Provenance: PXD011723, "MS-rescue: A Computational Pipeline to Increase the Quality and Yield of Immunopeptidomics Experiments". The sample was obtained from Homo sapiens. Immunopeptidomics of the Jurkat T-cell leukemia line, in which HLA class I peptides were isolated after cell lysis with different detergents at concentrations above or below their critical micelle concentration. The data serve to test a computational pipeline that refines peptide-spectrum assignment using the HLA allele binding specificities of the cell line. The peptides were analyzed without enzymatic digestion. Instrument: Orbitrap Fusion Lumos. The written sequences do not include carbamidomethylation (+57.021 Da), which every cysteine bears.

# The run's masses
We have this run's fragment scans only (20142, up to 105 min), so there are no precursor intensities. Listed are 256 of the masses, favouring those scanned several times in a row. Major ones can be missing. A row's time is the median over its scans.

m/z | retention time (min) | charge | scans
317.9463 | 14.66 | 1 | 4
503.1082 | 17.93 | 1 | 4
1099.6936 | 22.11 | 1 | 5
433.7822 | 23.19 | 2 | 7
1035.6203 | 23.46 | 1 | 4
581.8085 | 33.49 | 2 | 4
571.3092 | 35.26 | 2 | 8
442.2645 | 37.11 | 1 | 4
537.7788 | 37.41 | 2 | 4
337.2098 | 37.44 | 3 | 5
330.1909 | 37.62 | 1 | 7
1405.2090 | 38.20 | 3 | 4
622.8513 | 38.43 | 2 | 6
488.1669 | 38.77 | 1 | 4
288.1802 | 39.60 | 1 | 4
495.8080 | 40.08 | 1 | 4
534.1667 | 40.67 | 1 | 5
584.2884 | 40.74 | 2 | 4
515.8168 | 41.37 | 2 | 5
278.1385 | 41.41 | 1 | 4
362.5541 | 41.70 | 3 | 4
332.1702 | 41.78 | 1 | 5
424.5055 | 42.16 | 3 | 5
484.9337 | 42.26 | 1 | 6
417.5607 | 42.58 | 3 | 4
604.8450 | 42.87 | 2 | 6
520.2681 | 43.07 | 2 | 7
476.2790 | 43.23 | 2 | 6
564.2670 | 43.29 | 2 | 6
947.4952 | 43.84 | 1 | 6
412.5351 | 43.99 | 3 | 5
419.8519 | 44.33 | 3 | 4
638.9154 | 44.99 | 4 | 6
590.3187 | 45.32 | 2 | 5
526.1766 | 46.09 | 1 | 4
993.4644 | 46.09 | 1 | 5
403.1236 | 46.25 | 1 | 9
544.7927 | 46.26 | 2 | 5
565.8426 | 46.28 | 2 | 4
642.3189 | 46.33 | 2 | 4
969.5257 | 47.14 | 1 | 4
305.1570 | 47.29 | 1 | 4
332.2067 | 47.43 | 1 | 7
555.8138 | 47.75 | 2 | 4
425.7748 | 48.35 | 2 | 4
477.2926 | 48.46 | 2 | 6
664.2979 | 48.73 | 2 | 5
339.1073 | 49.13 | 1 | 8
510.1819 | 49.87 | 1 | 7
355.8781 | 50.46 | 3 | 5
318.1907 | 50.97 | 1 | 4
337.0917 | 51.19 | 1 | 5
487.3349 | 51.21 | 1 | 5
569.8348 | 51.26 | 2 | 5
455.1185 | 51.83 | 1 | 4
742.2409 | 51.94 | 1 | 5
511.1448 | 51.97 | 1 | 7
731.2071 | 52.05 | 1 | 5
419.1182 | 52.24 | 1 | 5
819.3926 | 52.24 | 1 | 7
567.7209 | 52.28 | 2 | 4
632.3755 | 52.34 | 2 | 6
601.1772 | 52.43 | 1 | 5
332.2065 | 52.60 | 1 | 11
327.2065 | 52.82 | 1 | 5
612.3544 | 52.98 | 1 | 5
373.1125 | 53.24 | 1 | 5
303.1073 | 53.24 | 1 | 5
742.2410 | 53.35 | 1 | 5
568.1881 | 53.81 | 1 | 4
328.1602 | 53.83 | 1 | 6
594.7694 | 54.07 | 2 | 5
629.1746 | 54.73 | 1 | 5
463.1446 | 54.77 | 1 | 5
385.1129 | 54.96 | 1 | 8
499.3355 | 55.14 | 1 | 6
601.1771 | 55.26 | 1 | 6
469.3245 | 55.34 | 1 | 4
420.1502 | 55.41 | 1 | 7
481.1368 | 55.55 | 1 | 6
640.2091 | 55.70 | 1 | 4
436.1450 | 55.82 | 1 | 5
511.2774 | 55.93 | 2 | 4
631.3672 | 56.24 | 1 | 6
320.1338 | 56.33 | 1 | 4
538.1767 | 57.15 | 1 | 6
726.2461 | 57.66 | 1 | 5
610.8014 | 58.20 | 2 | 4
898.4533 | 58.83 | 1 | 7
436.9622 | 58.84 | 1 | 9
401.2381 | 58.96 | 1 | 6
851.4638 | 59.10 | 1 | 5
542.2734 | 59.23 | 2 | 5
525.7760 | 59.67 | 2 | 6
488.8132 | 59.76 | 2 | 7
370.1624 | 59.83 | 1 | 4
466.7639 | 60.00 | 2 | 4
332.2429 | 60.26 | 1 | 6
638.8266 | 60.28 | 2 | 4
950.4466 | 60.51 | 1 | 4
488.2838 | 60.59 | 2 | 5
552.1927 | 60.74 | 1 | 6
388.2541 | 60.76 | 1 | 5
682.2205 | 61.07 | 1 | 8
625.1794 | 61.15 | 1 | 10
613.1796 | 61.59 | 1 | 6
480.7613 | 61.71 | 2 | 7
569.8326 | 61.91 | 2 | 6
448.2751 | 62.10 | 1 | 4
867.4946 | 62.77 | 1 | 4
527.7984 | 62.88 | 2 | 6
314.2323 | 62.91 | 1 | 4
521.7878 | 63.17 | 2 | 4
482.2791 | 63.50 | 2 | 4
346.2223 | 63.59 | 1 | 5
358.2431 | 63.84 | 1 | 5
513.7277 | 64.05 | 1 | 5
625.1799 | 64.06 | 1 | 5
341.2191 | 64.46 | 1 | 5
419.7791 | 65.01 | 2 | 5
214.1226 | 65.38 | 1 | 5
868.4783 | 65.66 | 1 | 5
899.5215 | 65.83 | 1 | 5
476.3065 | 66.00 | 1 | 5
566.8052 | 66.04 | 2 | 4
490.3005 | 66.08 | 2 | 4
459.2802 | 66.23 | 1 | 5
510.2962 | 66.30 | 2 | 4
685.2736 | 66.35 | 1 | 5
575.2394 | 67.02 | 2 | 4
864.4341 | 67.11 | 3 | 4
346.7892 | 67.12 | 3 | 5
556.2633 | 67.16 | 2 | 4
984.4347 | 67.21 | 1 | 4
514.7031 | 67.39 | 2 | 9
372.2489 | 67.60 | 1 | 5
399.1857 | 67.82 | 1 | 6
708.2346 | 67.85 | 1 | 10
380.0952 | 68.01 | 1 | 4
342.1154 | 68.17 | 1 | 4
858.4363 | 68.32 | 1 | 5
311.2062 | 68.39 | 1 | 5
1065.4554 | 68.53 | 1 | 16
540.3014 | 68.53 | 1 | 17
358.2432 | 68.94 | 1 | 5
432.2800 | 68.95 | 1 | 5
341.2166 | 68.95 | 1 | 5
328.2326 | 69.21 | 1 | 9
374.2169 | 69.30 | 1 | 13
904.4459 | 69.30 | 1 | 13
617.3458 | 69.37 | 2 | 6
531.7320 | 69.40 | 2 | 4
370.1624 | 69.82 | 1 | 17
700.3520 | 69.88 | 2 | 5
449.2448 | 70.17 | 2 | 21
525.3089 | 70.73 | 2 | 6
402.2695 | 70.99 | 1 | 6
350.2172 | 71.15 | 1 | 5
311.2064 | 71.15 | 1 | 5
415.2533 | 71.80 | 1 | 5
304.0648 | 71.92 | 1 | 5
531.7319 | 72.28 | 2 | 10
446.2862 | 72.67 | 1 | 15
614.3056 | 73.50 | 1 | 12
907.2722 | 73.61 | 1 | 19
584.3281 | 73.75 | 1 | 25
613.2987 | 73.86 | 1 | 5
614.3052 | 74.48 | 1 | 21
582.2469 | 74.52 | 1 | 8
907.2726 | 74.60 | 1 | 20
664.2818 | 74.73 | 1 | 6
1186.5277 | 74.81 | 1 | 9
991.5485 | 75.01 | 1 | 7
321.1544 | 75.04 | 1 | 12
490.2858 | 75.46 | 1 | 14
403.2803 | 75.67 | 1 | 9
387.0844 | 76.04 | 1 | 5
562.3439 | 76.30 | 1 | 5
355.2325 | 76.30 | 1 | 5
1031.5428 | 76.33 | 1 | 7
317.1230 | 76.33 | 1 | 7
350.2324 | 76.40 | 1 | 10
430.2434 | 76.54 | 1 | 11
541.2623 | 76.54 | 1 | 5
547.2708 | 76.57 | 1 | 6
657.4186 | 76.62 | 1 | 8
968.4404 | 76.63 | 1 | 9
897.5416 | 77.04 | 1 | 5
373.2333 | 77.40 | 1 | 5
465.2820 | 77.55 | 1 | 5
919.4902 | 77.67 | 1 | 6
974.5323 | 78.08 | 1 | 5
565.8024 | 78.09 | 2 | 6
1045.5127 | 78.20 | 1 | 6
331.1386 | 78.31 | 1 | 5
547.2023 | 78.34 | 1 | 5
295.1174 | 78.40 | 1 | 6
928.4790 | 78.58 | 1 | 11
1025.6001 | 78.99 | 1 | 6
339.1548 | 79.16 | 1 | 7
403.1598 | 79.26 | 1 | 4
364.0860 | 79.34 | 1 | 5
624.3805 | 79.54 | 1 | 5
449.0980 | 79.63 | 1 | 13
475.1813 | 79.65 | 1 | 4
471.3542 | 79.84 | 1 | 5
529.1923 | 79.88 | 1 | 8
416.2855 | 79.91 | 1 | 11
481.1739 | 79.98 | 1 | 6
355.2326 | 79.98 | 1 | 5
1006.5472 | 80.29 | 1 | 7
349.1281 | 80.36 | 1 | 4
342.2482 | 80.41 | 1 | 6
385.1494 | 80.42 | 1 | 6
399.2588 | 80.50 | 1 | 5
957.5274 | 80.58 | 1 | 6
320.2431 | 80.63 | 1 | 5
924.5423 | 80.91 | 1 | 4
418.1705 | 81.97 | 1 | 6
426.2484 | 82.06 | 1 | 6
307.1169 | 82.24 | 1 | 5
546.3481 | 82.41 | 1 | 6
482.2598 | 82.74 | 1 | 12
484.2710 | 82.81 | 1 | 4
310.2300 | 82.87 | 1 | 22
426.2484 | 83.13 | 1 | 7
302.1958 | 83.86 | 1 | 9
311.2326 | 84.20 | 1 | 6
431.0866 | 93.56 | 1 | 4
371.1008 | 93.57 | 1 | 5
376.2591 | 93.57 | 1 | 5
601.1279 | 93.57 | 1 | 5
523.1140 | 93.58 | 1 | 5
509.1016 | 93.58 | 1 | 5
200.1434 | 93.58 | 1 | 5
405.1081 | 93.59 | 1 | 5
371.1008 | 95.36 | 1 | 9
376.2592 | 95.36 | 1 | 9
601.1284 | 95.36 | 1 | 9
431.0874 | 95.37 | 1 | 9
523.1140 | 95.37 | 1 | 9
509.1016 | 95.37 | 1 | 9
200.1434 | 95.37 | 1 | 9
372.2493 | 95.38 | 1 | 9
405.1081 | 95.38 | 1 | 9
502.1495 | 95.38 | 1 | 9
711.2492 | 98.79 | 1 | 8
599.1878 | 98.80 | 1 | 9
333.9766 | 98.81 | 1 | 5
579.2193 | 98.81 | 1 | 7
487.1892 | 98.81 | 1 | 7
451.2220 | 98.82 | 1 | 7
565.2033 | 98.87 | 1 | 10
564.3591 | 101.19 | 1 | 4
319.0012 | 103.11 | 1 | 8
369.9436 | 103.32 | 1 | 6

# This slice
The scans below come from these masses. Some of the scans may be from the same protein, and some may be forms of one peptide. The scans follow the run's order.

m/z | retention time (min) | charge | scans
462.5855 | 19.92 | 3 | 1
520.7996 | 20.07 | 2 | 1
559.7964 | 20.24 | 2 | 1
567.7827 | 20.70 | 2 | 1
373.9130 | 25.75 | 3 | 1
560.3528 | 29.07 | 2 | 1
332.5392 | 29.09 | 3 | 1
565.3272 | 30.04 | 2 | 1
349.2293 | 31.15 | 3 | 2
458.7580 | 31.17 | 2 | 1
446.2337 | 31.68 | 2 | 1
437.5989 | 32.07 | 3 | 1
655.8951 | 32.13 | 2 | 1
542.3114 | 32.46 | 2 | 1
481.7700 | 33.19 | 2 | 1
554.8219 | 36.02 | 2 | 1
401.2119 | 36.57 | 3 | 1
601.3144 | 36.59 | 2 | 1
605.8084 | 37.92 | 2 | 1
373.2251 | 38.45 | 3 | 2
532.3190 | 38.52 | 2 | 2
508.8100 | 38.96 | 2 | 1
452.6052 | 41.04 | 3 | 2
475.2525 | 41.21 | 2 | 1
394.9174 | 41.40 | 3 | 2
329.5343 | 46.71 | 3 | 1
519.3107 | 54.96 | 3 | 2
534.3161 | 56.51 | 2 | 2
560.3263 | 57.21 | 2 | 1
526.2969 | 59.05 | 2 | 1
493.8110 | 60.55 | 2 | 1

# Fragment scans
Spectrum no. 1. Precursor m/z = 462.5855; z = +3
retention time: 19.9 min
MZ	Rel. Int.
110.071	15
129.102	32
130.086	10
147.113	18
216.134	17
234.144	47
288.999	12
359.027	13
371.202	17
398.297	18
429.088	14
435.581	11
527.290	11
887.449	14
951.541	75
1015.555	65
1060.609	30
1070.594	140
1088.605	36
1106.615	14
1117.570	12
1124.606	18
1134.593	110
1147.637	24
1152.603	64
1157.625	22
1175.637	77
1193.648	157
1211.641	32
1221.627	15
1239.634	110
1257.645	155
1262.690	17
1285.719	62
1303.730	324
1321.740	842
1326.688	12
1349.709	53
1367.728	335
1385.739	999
Interpretation: RIRM(+15.99)ANEKHSK (prob. 0.90)
From: Stress-associated endoplasmic reticulum protein 1 (SERP1, Q9Y6X1) (or a close relative)
Peak identities:
imm H 110.071
y1-H2O 129.102
y1-NH3 130.086
y1 147.113
y2-H2O 216.134
y2 234.144
y3 371.202
a3 398.297
b7 887.449
b8-CH4SO 951.541
b9-CH4SO 1088.605
a9 1124.606
b9-H2O 1134.593
b9 1152.603
b10-CH4SO 1175.637
a10 1211.641
b10-H2O 1221.627
b10 1239.634
prec 1385.739

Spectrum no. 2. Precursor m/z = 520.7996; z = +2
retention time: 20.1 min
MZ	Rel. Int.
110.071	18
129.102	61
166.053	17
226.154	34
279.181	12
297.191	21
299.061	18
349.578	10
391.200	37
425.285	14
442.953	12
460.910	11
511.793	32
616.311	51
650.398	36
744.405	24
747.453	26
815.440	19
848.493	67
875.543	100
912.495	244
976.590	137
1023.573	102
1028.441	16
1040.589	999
Interpretation: KPAKPQPKM(+15.99) (prob. 0.99)
From: YTH domain-containing family protein 1 (YTHDF1, Q9BYJ9)
Peak identities:
y1 166.053
b2 226.154
b3-H2O 279.181
b3 297.191
y3 391.200
b4 425.285
prec-H2O^2 511.793
y5 616.311
b6 650.398
y6 744.405
b7 747.453
y7 815.440
y8-CH4SO 848.493
b8 875.543
y8 912.495
prec 1040.589

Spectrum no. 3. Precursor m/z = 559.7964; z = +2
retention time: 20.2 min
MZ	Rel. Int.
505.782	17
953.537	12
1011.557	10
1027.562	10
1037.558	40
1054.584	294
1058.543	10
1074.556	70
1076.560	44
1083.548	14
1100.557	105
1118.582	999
Interpretation: RTRRPGTQM(+15.99) (prob. 0.60)
From: Glutamine and serine-rich protein 1 (QSER1, Q2KHR3), if the peptide is right
Peak identities:
b8 953.537
prec 1118.582

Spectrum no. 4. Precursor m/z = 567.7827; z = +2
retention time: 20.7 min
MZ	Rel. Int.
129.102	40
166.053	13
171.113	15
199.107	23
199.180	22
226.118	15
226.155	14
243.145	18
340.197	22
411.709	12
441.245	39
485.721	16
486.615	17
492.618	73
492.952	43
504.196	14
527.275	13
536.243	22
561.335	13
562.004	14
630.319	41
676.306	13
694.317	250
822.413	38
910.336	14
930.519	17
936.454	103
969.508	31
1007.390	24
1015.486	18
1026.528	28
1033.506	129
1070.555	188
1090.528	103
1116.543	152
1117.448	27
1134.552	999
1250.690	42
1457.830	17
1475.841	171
Interpretation: TPNKPSRTSM(+15.99) (prob. 0.99)
From: Sarcoplasmic/endoplasmic reticulum calcium ATPase 2 (ATP2A2, P16615)
Peak identities:
y1 166.053
a2 171.113
b2 199.107
internal PNK 340.197
y7^2 411.709
b4 441.245
y6-CH4SO 630.319
y6-H2O 676.306
y6 694.317
y7 822.413
y8 936.454
b9 969.508
y9 1033.506
prec 1134.552

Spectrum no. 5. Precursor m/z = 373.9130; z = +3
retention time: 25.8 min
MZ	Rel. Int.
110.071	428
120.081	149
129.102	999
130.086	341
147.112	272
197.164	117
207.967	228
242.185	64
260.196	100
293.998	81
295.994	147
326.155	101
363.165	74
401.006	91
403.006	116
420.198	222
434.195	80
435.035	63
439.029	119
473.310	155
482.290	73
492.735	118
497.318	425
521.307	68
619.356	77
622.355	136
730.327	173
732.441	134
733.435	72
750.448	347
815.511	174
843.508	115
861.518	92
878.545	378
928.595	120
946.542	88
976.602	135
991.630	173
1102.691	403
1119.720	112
Interpretation: KIKKTNFLK (prob. 0.99)
From: Origin recognition complex subunit 5 (ORC5, O43913)
Peak identities:
imm F 120.081
y1-H2O 129.102
y1-NH3 130.086
y1 147.112
b2 242.185
y2 260.196
internal TNF 363.165
y4 521.307
y5 622.355
y6-H2O 732.441
y6 750.448
b7-NH3 843.508
y7-NH3 861.518
y7 878.545
y8 991.630
prec 1119.720

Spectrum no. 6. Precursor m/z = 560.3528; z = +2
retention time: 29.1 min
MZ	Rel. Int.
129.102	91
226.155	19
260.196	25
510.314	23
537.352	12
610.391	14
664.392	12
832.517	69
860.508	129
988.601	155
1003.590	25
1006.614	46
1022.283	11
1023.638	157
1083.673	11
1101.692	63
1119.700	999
Interpretation: RPKQPGPVKL (prob. 0.90)
From: Nuclear receptor corepressor 2 (NCOR2, Q9Y618)
Peak identities:
y2 260.196
b4 510.314
y6 610.391
b6 664.392
a8 832.517
b8 860.508
b9 988.601
prec 1119.700

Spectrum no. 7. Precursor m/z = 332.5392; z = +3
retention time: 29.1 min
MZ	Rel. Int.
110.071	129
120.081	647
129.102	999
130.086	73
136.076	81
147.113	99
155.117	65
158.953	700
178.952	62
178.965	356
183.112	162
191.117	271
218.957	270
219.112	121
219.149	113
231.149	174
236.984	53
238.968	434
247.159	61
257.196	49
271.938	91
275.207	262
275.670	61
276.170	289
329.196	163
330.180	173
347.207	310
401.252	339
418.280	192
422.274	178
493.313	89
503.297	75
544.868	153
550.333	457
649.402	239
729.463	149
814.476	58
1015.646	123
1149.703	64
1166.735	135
Interpretation: KAFVGAFKK (prob. 0.99)
From: Neurobeachin-like protein 2 (NBEAL2, Q6ZNJ1)
Peak identities:
imm F 120.081
y1-H2O 129.102
y1-NH3 130.086
y1 147.113
b2-NH3 183.112
y4^2 247.159
y2-H2O 257.196
y2 275.207
y5^2 275.670
b3-H2O 329.196
b3-NH3 330.180
b3 347.207
y3 422.274
y4 493.313
b5 503.297
y5 550.333
y6 649.402

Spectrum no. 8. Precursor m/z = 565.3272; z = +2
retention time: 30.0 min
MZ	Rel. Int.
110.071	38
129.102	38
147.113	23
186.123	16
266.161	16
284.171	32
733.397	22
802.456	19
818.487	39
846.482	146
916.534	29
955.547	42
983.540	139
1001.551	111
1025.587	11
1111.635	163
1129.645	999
Interpretation: NVYRVTIHK (prob. 0.99)
From: Pre-mRNA-processing-splicing factor 8 (PRPF8, Q6P2Q9)
Peak identities:
imm H 110.071
y1-H2O 129.102
y1 147.113
a2 186.123
y2-H2O 266.161
y2 284.171
b6 733.397
a7 818.487
b7 846.482
y7 916.534
a8 955.547
b8 983.540
prec 1129.645

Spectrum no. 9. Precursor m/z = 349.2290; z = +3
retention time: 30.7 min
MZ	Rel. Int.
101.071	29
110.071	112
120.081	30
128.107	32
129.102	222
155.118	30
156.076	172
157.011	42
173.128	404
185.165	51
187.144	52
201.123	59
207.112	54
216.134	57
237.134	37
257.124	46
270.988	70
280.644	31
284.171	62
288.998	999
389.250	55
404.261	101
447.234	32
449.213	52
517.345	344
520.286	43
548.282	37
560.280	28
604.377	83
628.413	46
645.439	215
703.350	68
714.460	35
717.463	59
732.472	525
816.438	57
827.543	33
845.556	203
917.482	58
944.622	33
Interpretation: TVLSKLTRK (prob. 0.95)
From: Mid1-interacting protein 1 (MID1IP1, Q9NPA3)
Peak identities:
y1-H2O 129.102
a2 173.128
b2 201.123
internal SK 216.134
y3 404.261
y4 517.345
y5-NH3 628.413
y5 645.439
y6-H2O 714.460
y6 732.472
y7-H2O 827.543
y7 845.556
y8 944.622

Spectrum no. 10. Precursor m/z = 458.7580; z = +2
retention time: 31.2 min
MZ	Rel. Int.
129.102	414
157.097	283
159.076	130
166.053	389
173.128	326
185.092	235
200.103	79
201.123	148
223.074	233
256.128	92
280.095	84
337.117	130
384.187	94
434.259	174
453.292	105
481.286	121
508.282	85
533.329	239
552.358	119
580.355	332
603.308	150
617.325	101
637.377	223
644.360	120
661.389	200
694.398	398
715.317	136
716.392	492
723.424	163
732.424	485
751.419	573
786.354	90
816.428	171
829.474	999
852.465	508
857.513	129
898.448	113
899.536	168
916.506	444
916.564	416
Interpretation: SPAQVKTSV (prob. 0.99)
From: Treacle protein (TCOF1, Q13428)
Peak identities:
a2 157.097
b2 185.092
b3 256.128
b4 384.187
y4 434.259
y5 533.329
y6-NH3 644.360
y6 661.389
y7 732.424
y8 829.474
prec 916.506

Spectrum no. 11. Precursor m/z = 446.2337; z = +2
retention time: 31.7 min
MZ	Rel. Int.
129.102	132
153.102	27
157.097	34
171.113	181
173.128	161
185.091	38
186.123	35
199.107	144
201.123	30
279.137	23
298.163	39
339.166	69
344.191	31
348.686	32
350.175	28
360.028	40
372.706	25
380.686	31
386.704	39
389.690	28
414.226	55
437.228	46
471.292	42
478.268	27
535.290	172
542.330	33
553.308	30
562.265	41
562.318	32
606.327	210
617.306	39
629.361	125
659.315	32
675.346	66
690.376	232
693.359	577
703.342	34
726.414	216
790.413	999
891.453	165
Interpretation: TPSAGKAM(+15.99)L (prob. 0.99)
From: Proliferation marker protein Ki-67 (MKI67, P46013)
Peak identities:
internal PS-CO 157.097
a2 171.113
internal PS 185.091
internal GK 186.123
b2 199.107
y2 279.137
b7-H2O^2 298.163
b4-H2O 339.166
internal SAGK 344.191
y3 350.175
b8^2 380.686
y8-H2O^2 386.704
prec-H2O^2 437.228
y5-CH4SO 471.292
y4 478.268
y5 535.290
y6-CH4SO 542.330
y6 606.327
y7-CH4SO 629.361
y7-H2O 675.346
y7 693.359
y8-CH4SO 726.414
y8 790.413
prec 891.453

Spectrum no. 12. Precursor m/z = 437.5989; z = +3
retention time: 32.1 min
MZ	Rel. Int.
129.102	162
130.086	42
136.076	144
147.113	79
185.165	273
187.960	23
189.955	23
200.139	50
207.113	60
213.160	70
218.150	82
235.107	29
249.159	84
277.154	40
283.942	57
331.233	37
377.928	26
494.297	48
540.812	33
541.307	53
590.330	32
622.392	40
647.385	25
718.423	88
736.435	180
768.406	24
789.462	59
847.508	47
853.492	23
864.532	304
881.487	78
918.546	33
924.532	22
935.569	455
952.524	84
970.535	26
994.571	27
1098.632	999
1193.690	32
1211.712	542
Interpretation: VLYAKNKYLAK (prob. 0.99)
From: Protein arginine N-methyltransferase 3 (PRMT3, O60678)
Peak identities:
y1-H2O 129.102
y1-NH3 130.086
imm Y 136.076
y1 147.113
a2 185.165
y2-H2O 200.139
internal YA-CO 207.113
b2 213.160
y2 218.150
internal YA 235.107
internal LY-CO 249.159
internal LY 277.154
y3 331.233
y4 494.297
y9-NH3^2 541.307
y5 622.392
y6 736.435
y7-NH3 847.508
y7 864.532
y8-NH3 918.546
y8 935.569
y9 1098.632
y10 1211.712

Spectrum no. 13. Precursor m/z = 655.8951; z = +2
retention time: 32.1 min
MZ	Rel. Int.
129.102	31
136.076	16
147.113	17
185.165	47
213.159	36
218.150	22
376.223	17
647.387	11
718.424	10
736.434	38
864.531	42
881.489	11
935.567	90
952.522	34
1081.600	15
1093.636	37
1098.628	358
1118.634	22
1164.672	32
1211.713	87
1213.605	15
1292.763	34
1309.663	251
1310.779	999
Same neutral mass as scan 12, in a different charge state and at about the same time. Shared peaks include scan 12's b2, y1, y2, y6, y7, y8, y9 and y10.
Interpretation: VLYAKNKYLAK (prob. 0.99)
From: Protein arginine N-methyltransferase 3 (PRMT3, O60678)
Peak identities:
y1-H2O 129.102
imm Y 136.076
y1 147.113
a2 185.165
b2 213.159
y2 218.150
b3 376.223
prec-NH3^2 647.387
y6 736.434
y7 864.531
y8 935.567
y9-NH3 1081.600
b9 1093.636
y9 1098.628
b10 1164.672
y10 1211.713
prec 1310.779

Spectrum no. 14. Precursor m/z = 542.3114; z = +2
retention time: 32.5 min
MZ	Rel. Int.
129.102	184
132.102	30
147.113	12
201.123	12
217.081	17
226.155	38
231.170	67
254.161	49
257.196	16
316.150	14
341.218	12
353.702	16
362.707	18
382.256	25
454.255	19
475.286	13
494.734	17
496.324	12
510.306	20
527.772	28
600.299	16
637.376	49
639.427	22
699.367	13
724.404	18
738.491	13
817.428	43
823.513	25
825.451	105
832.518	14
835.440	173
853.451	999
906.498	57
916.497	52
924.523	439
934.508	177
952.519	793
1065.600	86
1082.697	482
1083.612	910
Interpretation: RPKPSASEVL (prob. 0.99)
From: Uncharacterized protein C15orf61 (C15orf61, A6NNL5)
Peak identities:
y1 132.102
internal SE 217.081
internal PK 226.155
y2 231.170
b2 254.161
internal SEV 316.150
b7-H2O^2 353.702
b7^2 362.707
b3 382.256
b6 637.376
b7 724.404
a8 825.451
b8-H2O 835.440
b8 853.451
a9 924.523
b9-H2O 934.508
b9 952.519
prec 1083.612

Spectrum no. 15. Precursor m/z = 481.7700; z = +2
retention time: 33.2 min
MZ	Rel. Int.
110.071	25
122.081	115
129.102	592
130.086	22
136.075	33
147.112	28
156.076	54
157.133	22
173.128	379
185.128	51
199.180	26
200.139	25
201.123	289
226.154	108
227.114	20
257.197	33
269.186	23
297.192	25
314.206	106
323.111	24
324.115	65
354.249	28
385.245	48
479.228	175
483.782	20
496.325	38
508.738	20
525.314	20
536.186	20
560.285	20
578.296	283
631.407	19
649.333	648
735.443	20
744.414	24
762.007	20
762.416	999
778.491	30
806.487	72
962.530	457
Interpretation: TVLAAVCTK (prob. 0.90); or TVLAVACTK (prob. 0.05)
The peaks leave doubt about the order of one residue pair.
From: Presenilin-associated rhomboid-like protein, mitochondrial (PARL, Q9H300)
Peak identities for the leading candidate:
y1-H2O 129.102
y1-NH3 130.086
y1 147.112
internal LA-CO 157.133
a2 173.128
internal LA 185.128
b2 201.123
b3 314.206
b4 385.245
y5-H2O 560.285
y5 578.296
y6 649.333
y7 762.416
prec 962.530

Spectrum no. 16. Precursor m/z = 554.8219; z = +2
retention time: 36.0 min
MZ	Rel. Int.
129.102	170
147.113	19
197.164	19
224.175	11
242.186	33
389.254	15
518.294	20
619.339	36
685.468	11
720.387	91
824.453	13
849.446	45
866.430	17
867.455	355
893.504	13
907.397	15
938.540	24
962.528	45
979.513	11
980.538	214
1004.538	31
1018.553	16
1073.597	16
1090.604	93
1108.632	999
Interpretation: KLFTTSGNLK (prob. 0.99)
From: Zinc finger and BTB domain-containing protein 17 (ZBTB17, Q13105)
Peak identities:
y1-H2O 129.102
y1 147.113
b2-H2O 224.175
b2 242.186
b3 389.254
y5 518.294
y6 619.339
y7 720.387
b8 849.446
y8 867.455
b9 962.528
y9 980.538
prec 1108.632

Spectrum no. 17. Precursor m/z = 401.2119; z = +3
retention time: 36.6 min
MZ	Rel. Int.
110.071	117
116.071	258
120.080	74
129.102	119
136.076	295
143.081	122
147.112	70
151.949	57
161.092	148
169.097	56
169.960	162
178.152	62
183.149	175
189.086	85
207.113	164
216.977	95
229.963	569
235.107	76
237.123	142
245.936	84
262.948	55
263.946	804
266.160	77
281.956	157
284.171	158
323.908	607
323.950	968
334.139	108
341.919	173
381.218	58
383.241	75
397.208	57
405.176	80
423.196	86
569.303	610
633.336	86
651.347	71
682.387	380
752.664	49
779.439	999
Interpretation: STYAPIGEVHK (prob. 0.99)
From: Sarcoplasmic/endoplasmic reticulum calcium ATPase 2 (ATP2A2, P16615)
Peak identities:
imm H 110.071
y1-H2O 129.102
imm Y 136.076
y1 147.112
a2 161.092
b2 189.086
y2-H2O 266.160
y2 284.171
b3-H2O 334.139
y7-H2O^2 381.218
y3 383.241
internal PIGE 397.208
b4-H2O 405.176
internal GEVH 423.196
y5 569.303
internal PIGEVH 633.336
y6 682.387
y7 779.439

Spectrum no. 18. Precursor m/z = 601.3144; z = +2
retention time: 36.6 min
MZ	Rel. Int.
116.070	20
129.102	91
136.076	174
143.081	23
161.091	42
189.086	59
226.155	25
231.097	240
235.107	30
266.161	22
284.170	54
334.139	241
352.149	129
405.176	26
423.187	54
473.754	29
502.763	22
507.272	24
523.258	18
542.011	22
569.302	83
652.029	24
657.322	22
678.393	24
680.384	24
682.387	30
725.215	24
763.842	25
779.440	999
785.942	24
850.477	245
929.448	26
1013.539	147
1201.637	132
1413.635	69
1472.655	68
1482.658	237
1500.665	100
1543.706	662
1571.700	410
Same neutral mass as scan 17, in a different charge state and at about the same time. The peaks in common include scan 17's b2, y2, y5, y6 and y7.
Interpretation: STYAPIGEVHK (prob. 0.99)
From: Sarcoplasmic/endoplasmic reticulum calcium ATPase 2 (ATP2A2, P16615)
Peak identities:
y1-H2O 129.102
imm Y 136.076
a2 161.091
b2 189.086
internal YA 235.107
y2-H2O 266.161
y2 284.170
b3-H2O 334.139
b3 352.149
b4-H2O 405.176
b4 423.187
y9^2 507.272
y5 569.302
y6 682.387
y7 779.440
y8 850.477
y9 1013.539

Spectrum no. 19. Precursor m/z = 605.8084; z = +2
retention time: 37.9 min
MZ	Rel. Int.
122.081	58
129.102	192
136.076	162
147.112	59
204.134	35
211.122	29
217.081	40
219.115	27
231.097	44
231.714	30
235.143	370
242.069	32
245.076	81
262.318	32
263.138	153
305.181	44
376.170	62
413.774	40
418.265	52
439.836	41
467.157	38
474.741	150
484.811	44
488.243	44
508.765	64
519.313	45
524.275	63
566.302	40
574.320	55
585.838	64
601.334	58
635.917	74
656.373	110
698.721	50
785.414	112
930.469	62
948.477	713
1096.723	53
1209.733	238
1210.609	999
Interpretation: YVYEHTLTGK (prob. 0.99)
From: Antizyme inhibitor 1 (AZIN1, O14977)
Peak identities:
y1-H2O 129.102
imm Y 136.076
y1 147.112
y2 204.134
a2 235.143
b2 263.138
y3 305.181
y4 418.265
y8^2 474.741
y5 519.313
y9^2 524.275
y6 656.373
y7 785.414
y8-H2O 930.469
y8 948.477
prec 1210.609

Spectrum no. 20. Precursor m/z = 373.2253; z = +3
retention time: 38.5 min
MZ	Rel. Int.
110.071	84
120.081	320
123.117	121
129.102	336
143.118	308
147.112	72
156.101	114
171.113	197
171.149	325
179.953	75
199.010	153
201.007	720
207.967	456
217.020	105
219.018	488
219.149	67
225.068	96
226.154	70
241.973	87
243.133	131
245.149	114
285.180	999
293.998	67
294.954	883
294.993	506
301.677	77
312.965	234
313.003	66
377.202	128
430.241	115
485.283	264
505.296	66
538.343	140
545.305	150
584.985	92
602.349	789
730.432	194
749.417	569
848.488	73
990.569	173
Interpretation: VVAVFPKTEK (prob. 0.98)
From: Ribonuclease P protein subunit p30 (RPP30, P78346)
Peak identities:
imm F 120.081
y1-H2O 129.102
y1 147.112
a2 171.149
y5^2 301.677
y3 377.202
y4 505.296
y5 602.349
y6 749.417
y7 848.488

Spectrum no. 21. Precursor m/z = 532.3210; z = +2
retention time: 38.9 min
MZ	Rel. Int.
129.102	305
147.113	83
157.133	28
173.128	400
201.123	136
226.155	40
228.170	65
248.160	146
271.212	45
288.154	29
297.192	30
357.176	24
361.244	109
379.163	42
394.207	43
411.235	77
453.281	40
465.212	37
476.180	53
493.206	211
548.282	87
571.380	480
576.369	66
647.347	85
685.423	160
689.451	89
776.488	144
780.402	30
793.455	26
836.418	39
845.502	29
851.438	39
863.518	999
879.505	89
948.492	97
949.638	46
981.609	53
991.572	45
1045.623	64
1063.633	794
Interpretation: SLSSITSLKK (prob. 0.99)
From: DNA repair and recombination protein RAD54-like (RAD54L, Q92698)
Peak identities:
y1-H2O 129.102
y1 147.113
a2 173.128
b2 201.123
b3 288.154
b4-H2O 357.176
y5 576.369
y6 689.451
y7 776.488
y8-H2O 845.502
y8 863.518
prec 1063.633

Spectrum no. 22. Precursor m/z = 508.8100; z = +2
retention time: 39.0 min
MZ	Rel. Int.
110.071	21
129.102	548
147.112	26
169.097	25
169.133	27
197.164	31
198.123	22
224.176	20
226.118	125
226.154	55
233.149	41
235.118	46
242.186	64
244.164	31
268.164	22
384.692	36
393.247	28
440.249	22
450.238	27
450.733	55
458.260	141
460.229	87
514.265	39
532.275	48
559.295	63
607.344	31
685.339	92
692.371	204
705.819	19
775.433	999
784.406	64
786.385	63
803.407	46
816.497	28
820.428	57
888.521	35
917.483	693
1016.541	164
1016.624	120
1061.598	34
Interpretation: KIPAVTYPK (prob. 0.99)
From: tRNA methyltransferase 10 homolog C (TRMT10C, Q7L0Y3)
Peak identities:
y1-H2O 129.102
y1 147.112
b2-H2O 224.176
y2-H2O 226.154
b2 242.186
y2 244.164
internal PAV 268.164
b4-NH3 393.247
internal PAVTY 532.275
y5 607.344
y7 775.433
y8 888.521

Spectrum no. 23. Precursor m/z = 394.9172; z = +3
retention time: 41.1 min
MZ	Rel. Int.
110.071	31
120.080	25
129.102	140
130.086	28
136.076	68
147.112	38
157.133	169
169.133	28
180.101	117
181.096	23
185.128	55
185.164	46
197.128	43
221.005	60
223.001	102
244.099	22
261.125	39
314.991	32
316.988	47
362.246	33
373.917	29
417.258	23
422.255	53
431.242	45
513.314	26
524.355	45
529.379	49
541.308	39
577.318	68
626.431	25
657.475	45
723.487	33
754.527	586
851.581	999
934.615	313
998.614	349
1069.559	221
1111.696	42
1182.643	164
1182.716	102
Interpretation: ALM(+15.99)PPKLRLK (prob. 0.99)
From: ETS translocation variant 3 (ETV3, P41162)
Peak identities:
y1-H2O 129.102
y1-NH3 130.086
y1 147.112
a2 157.133
b2 185.128
internal LM(+15.99) 261.125
y4 529.379
y5 657.475
y6 754.527
y7 851.581
y8-CH4SO 934.615
y8 998.614
y9 1111.696

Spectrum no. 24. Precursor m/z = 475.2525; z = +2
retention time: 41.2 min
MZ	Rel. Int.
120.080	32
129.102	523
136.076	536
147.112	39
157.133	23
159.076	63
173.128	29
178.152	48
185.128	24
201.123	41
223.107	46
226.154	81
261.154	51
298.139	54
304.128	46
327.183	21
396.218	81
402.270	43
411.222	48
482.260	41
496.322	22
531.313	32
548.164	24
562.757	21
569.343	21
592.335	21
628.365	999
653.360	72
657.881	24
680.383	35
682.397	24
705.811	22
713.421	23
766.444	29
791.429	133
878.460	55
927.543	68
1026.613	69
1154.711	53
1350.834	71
Interpretation: ASYPEALAK (prob. 0.99)
From: Tigger transposable element-derived protein 1 (TIGD1, Q96MW7)
Peak identities:
y1-H2O 129.102
imm Y 136.076
y1 147.112
internal AL-CO 157.133
b2 159.076
internal AL 185.128
y2-NH3 201.123
internal PEA 298.139
b3-H2O 304.128
y7^2 396.218
y4 402.270
internal PEAL 411.222
internal PEALA 482.260
y5 531.313
y6 628.365
y7 791.429
y8 878.460

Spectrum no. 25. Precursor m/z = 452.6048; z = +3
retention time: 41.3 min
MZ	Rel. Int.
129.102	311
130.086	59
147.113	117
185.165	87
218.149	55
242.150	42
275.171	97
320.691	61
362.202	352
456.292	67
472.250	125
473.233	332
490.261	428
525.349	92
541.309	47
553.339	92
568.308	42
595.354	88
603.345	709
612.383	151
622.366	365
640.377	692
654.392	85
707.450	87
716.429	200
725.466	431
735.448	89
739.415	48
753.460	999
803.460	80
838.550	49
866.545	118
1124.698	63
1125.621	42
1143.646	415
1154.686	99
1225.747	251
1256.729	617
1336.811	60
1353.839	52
Interpretation: VIRSPSLLQSGAK (prob. 0.99)
From: Myb-binding protein 1A (MYBBP1A, Q9BQG0)
Peak identities:
y1-H2O 129.102
y1-NH3 130.086
y1 147.113
a2 185.165
y2 218.149
internal LQ 242.150
y3 275.171
b6^2 320.691
y4 362.202
b4 456.292
y5-H2O 472.250
y5-NH3 473.233
y5 490.261
a5 525.349
b5 553.339
y6 603.345
a6 612.383
b6-H2O 622.366
b6 640.377
y7 716.429
a7 725.466
b7-H2O 735.448
b7 753.460
y8 803.460
a8 838.550
b8 866.545
y11 1143.646
y12 1256.729

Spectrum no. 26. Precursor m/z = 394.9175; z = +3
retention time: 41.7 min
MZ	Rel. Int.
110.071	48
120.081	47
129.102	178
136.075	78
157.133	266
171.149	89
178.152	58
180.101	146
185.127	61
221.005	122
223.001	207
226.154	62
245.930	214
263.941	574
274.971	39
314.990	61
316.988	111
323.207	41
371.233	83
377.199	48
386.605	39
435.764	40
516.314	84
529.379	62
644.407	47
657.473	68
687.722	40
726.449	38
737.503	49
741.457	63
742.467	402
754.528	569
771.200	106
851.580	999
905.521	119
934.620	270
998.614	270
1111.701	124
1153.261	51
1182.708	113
The same precursor as scan 23. Recurring here: scan 23's b2, y4, y5, y6, y7, y8 and y9.
Interpretation: ALM(+15.99)PPKLRLK (prob. 0.99)
From: ETS translocation variant 3 (ETV3, P41162)
Peak identities:
y1-H2O 129.102
a2 157.133
b2 185.127
internal PK 226.154
internal PPK 323.207
y4 529.379
y5 657.473
y6-NH3 737.503
y6 754.528
y7 851.580
y8-CH4SO 934.620
y8 998.614
y9 1111.701

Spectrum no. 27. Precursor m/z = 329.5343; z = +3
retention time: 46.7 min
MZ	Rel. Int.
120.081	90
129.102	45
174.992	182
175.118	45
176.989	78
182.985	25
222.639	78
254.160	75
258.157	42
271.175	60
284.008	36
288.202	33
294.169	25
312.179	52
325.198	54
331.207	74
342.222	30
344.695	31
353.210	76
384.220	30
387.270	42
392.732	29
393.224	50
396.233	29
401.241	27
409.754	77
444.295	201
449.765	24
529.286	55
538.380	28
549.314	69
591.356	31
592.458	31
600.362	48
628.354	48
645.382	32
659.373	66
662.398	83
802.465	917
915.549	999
Interpretation: APRAFGVRL (prob. 0.99)
From: Rho GTPase-activating protein 23 (ARHGAP23, Q9P227)
Peak identities:
imm F 120.081
internal PR 254.160
y2-NH3 271.175
y2 288.202
b3 325.198
y3 387.270
b4 396.233
y7-NH3^2 401.241
y7^2 409.754
y4 444.295
y8-NH3^2 449.765
internal PRAFG 529.286
y5 591.356
internal PRAFGV 628.354
y6 662.398
y8 915.549

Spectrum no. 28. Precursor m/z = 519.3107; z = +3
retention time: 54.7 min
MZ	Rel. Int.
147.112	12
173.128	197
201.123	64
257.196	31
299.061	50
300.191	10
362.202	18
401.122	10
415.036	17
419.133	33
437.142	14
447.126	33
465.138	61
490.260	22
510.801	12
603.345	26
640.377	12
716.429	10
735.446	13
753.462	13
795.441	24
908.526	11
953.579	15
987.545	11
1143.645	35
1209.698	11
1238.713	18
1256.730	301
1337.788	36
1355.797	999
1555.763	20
Relative to scan 25, the neutral mass is about 200.12 Da heavier. The peaks in common include scan 25's y1, y4, y5, y6, y7, y11 and y12. Moved by the same mass: that scan's b5 to 753.462 (b7 here), b7 to 953.579 (b9 here).
Interpretation: SLVIRSPSLLQSGAK (prob. 0.99)
From: Myb-binding protein 1A (MYBBP1A, Q9BQG0)
Peak identities:
y1 147.112
a2 173.128
b2 201.123
b3 300.191
y4 362.202
y5 490.260
y6 603.345
y7 716.429
b7-H2O 735.446
b7 753.462
b9 953.579
y10 987.545
y11 1143.645
y12-H2O 1238.713
y12 1256.730
y13-H2O 1337.788
y13 1355.797

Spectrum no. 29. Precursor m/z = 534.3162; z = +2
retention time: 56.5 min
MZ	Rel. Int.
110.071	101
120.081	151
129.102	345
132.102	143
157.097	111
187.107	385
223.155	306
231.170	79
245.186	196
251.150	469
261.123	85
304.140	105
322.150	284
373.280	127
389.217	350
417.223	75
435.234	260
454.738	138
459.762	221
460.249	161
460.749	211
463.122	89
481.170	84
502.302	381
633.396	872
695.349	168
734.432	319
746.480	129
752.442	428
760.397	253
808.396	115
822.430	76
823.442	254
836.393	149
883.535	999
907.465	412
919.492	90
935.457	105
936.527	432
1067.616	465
Interpretation: SPHIPYKLL (prob. 0.99)
From: Ubiquitin carboxyl-terminal hydrolase 22 (USP22, Q9UPT9)
Peak identities:
imm H 110.071
y1 132.102
a2 157.097
internal HI-CO 223.155
y2 245.186
internal HI 251.150
internal PY 261.123
b3-H2O 304.140
b3 322.150
y3 373.280
internal PYK 389.217
b4-H2O 417.223
b4 435.234
b8-H2O^2 459.762
internal IPYK 502.302
y5 633.396
b6 695.349
y6 746.480
b7 823.442
y7 883.535
b8 936.527
prec 1067.616

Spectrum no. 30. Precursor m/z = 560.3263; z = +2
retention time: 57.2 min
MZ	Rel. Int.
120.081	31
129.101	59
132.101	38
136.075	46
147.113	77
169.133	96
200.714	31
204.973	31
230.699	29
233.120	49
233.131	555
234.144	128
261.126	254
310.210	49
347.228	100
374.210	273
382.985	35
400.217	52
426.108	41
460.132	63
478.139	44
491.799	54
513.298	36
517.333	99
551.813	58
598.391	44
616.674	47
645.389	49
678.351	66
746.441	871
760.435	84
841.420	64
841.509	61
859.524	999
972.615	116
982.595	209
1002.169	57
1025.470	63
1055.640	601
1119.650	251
Interpretation: M(+15.99)LITQGLISK (prob. 0.99)
From: OCIA domain-containing protein 1 (OCIAD1, Q9NX40)
Peak identities:
y1-H2O 129.101
y1 147.113
a2 233.131
y2 234.144
b2 261.126
b3-CH4SO 310.210
y3 347.228
b3 374.210
internal ITQG 400.217
y5 517.333
prec-NH3^2 551.813
y6 645.389
y7 746.441
y8-H2O 841.509
y8 859.524
y9 972.615

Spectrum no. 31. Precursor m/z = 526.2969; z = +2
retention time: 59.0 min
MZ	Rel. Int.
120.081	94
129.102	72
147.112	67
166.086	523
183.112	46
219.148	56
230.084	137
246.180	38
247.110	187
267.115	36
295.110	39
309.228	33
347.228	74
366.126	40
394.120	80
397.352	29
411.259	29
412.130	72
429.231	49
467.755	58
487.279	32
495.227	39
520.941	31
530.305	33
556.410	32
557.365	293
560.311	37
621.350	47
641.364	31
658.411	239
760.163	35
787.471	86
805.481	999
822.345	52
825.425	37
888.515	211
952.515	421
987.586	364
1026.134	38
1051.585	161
Interpretation: VM(+15.99)FTPLTVK (prob. 0.99)
From: Eukaryotic translation initiation factor 3 subunit F (EIF3F, O00303)
Peak identities:
imm F 120.081
y1-H2O 129.102
y1 147.112
b2-CH4SO 183.112
y2 246.180
b2 247.110
internal M(+15.99)F-CO 267.115
internal M(+15.99)F 295.110
y3 347.228
internal PLTV 411.259
y8-H2O^2 467.755
b4 495.227
y5 557.365
b6-CH4SO 641.364
y6 658.411
y7-H2O 787.471
y7 805.481
y8-CH4SO 888.515
y8 952.515
prec 1051.585

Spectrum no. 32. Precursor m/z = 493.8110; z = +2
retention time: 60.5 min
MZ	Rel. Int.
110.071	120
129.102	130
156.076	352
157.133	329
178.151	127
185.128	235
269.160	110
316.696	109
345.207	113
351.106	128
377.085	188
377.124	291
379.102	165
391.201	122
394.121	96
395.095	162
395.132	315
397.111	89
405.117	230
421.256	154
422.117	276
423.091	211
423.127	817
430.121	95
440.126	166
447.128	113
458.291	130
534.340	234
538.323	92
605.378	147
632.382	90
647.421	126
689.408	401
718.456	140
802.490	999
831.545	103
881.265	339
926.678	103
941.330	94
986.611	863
Interpretation: ALLGHILLH (prob. 0.99)
From: Lysosomal alpha-glucosidase (GAA, P10253)
Peak identities:
imm H 110.071
y1 156.076
a2 157.133
b2 185.128
y2 269.160
y5^2 316.696
y6^2 345.207
internal LLGH 421.256
y8^2 458.291
b6 605.378
y5 632.382
y6 689.408
b7 718.456
y7 802.490
b8 831.545
prec 986.611

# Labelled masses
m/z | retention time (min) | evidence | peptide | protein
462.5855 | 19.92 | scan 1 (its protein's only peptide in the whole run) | RIRM(+15.99)ANEKHSK | SERP1 (or a close relative) (rests on one peptide)
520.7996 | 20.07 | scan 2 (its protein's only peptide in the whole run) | KPAKPQPKM(+15.99) | YTHDF1 (rests on one peptide)
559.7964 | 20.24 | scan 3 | RTRRPGTQM(+15.99) (uncertain) | QSER1, if the peptide is right
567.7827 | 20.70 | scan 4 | TPNKPSRTSM(+15.99) | ATP2A2
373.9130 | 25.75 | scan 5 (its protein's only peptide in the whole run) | KIKKTNFLK | ORC5 (rests on one peptide)
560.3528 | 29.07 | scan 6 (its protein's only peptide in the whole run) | RPKQPGPVKL | NCOR2 (rests on one peptide)
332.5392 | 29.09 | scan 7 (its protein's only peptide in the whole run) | KAFVGAFKK | NBEAL2 (rests on one peptide)
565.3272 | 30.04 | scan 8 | NVYRVTIHK | PRPF8
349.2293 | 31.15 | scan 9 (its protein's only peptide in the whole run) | TVLSKLTRK | MID1IP1 (rests on one peptide)
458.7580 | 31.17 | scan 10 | SPAQVKTSV | TCOF1
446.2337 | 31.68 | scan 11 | TPSAGKAM(+15.99)L | MKI67
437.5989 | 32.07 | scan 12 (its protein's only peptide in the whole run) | VLYAKNKYLAK | PRMT3 (rests on one peptide)
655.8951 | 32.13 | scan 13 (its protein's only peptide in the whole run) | VLYAKNKYLAK | PRMT3 (rests on one peptide)
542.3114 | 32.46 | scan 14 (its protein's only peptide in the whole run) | RPKPSASEVL | C15orf61 (rests on one peptide)
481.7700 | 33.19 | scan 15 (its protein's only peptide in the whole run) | TVLAAVCTK | PARL (rests on one peptide)
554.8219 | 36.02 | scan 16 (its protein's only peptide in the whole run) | KLFTTSGNLK | ZBTB17 (rests on one peptide)
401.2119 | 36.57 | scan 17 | STYAPIGEVHK | ATP2A2
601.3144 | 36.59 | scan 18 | STYAPIGEVHK | ATP2A2
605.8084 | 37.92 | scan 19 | YVYEHTLTGK | AZIN1
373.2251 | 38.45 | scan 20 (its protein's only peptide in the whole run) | VVAVFPKTEK | RPP30 (rests on one peptide)
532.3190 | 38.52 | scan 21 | SLSSITSLKK | RAD54L
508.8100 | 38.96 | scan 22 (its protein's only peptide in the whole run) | KIPAVTYPK | TRMT10C (rests on one peptide)
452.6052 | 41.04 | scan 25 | VIRSPSLLQSGAK | MYBBP1A
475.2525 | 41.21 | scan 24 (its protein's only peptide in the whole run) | ASYPEALAK | TIGD1 (rests on one peptide)
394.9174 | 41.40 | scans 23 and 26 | ALM(+15.99)PPKLRLK | ETV3
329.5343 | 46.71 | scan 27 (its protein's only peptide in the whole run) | APRAFGVRL | ARHGAP23 (rests on one peptide)
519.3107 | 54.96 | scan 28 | SLVIRSPSLLQSGAK | MYBBP1A
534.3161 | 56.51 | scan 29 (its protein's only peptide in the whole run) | SPHIPYKLL | USP22 (rests on one peptide)
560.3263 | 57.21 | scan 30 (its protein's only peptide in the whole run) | M(+15.99)LITQGLISK | OCIAD1 (rests on one peptide)
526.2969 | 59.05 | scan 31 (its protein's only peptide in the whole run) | VM(+15.99)FTPLTVK | EIF3F (rests on one peptide)
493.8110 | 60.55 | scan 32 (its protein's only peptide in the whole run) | ALLGHILLH | GAA (rests on one peptide)

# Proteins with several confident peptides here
- Scans 4, 17 and 18: 2 peptides of Sarcoplasmic/endoplasmic reticulum calcium ATPase 2 (ATP2A2, P16615). These scans cover residues 387-397 and 499-508 of its 1042 residues.
- Scans 25 and 28: 2 peptides of Myb-binding protein 1A (MYBBP1A, Q9BQG0). These scans cover residues 1303-1317 of its 1328 residues.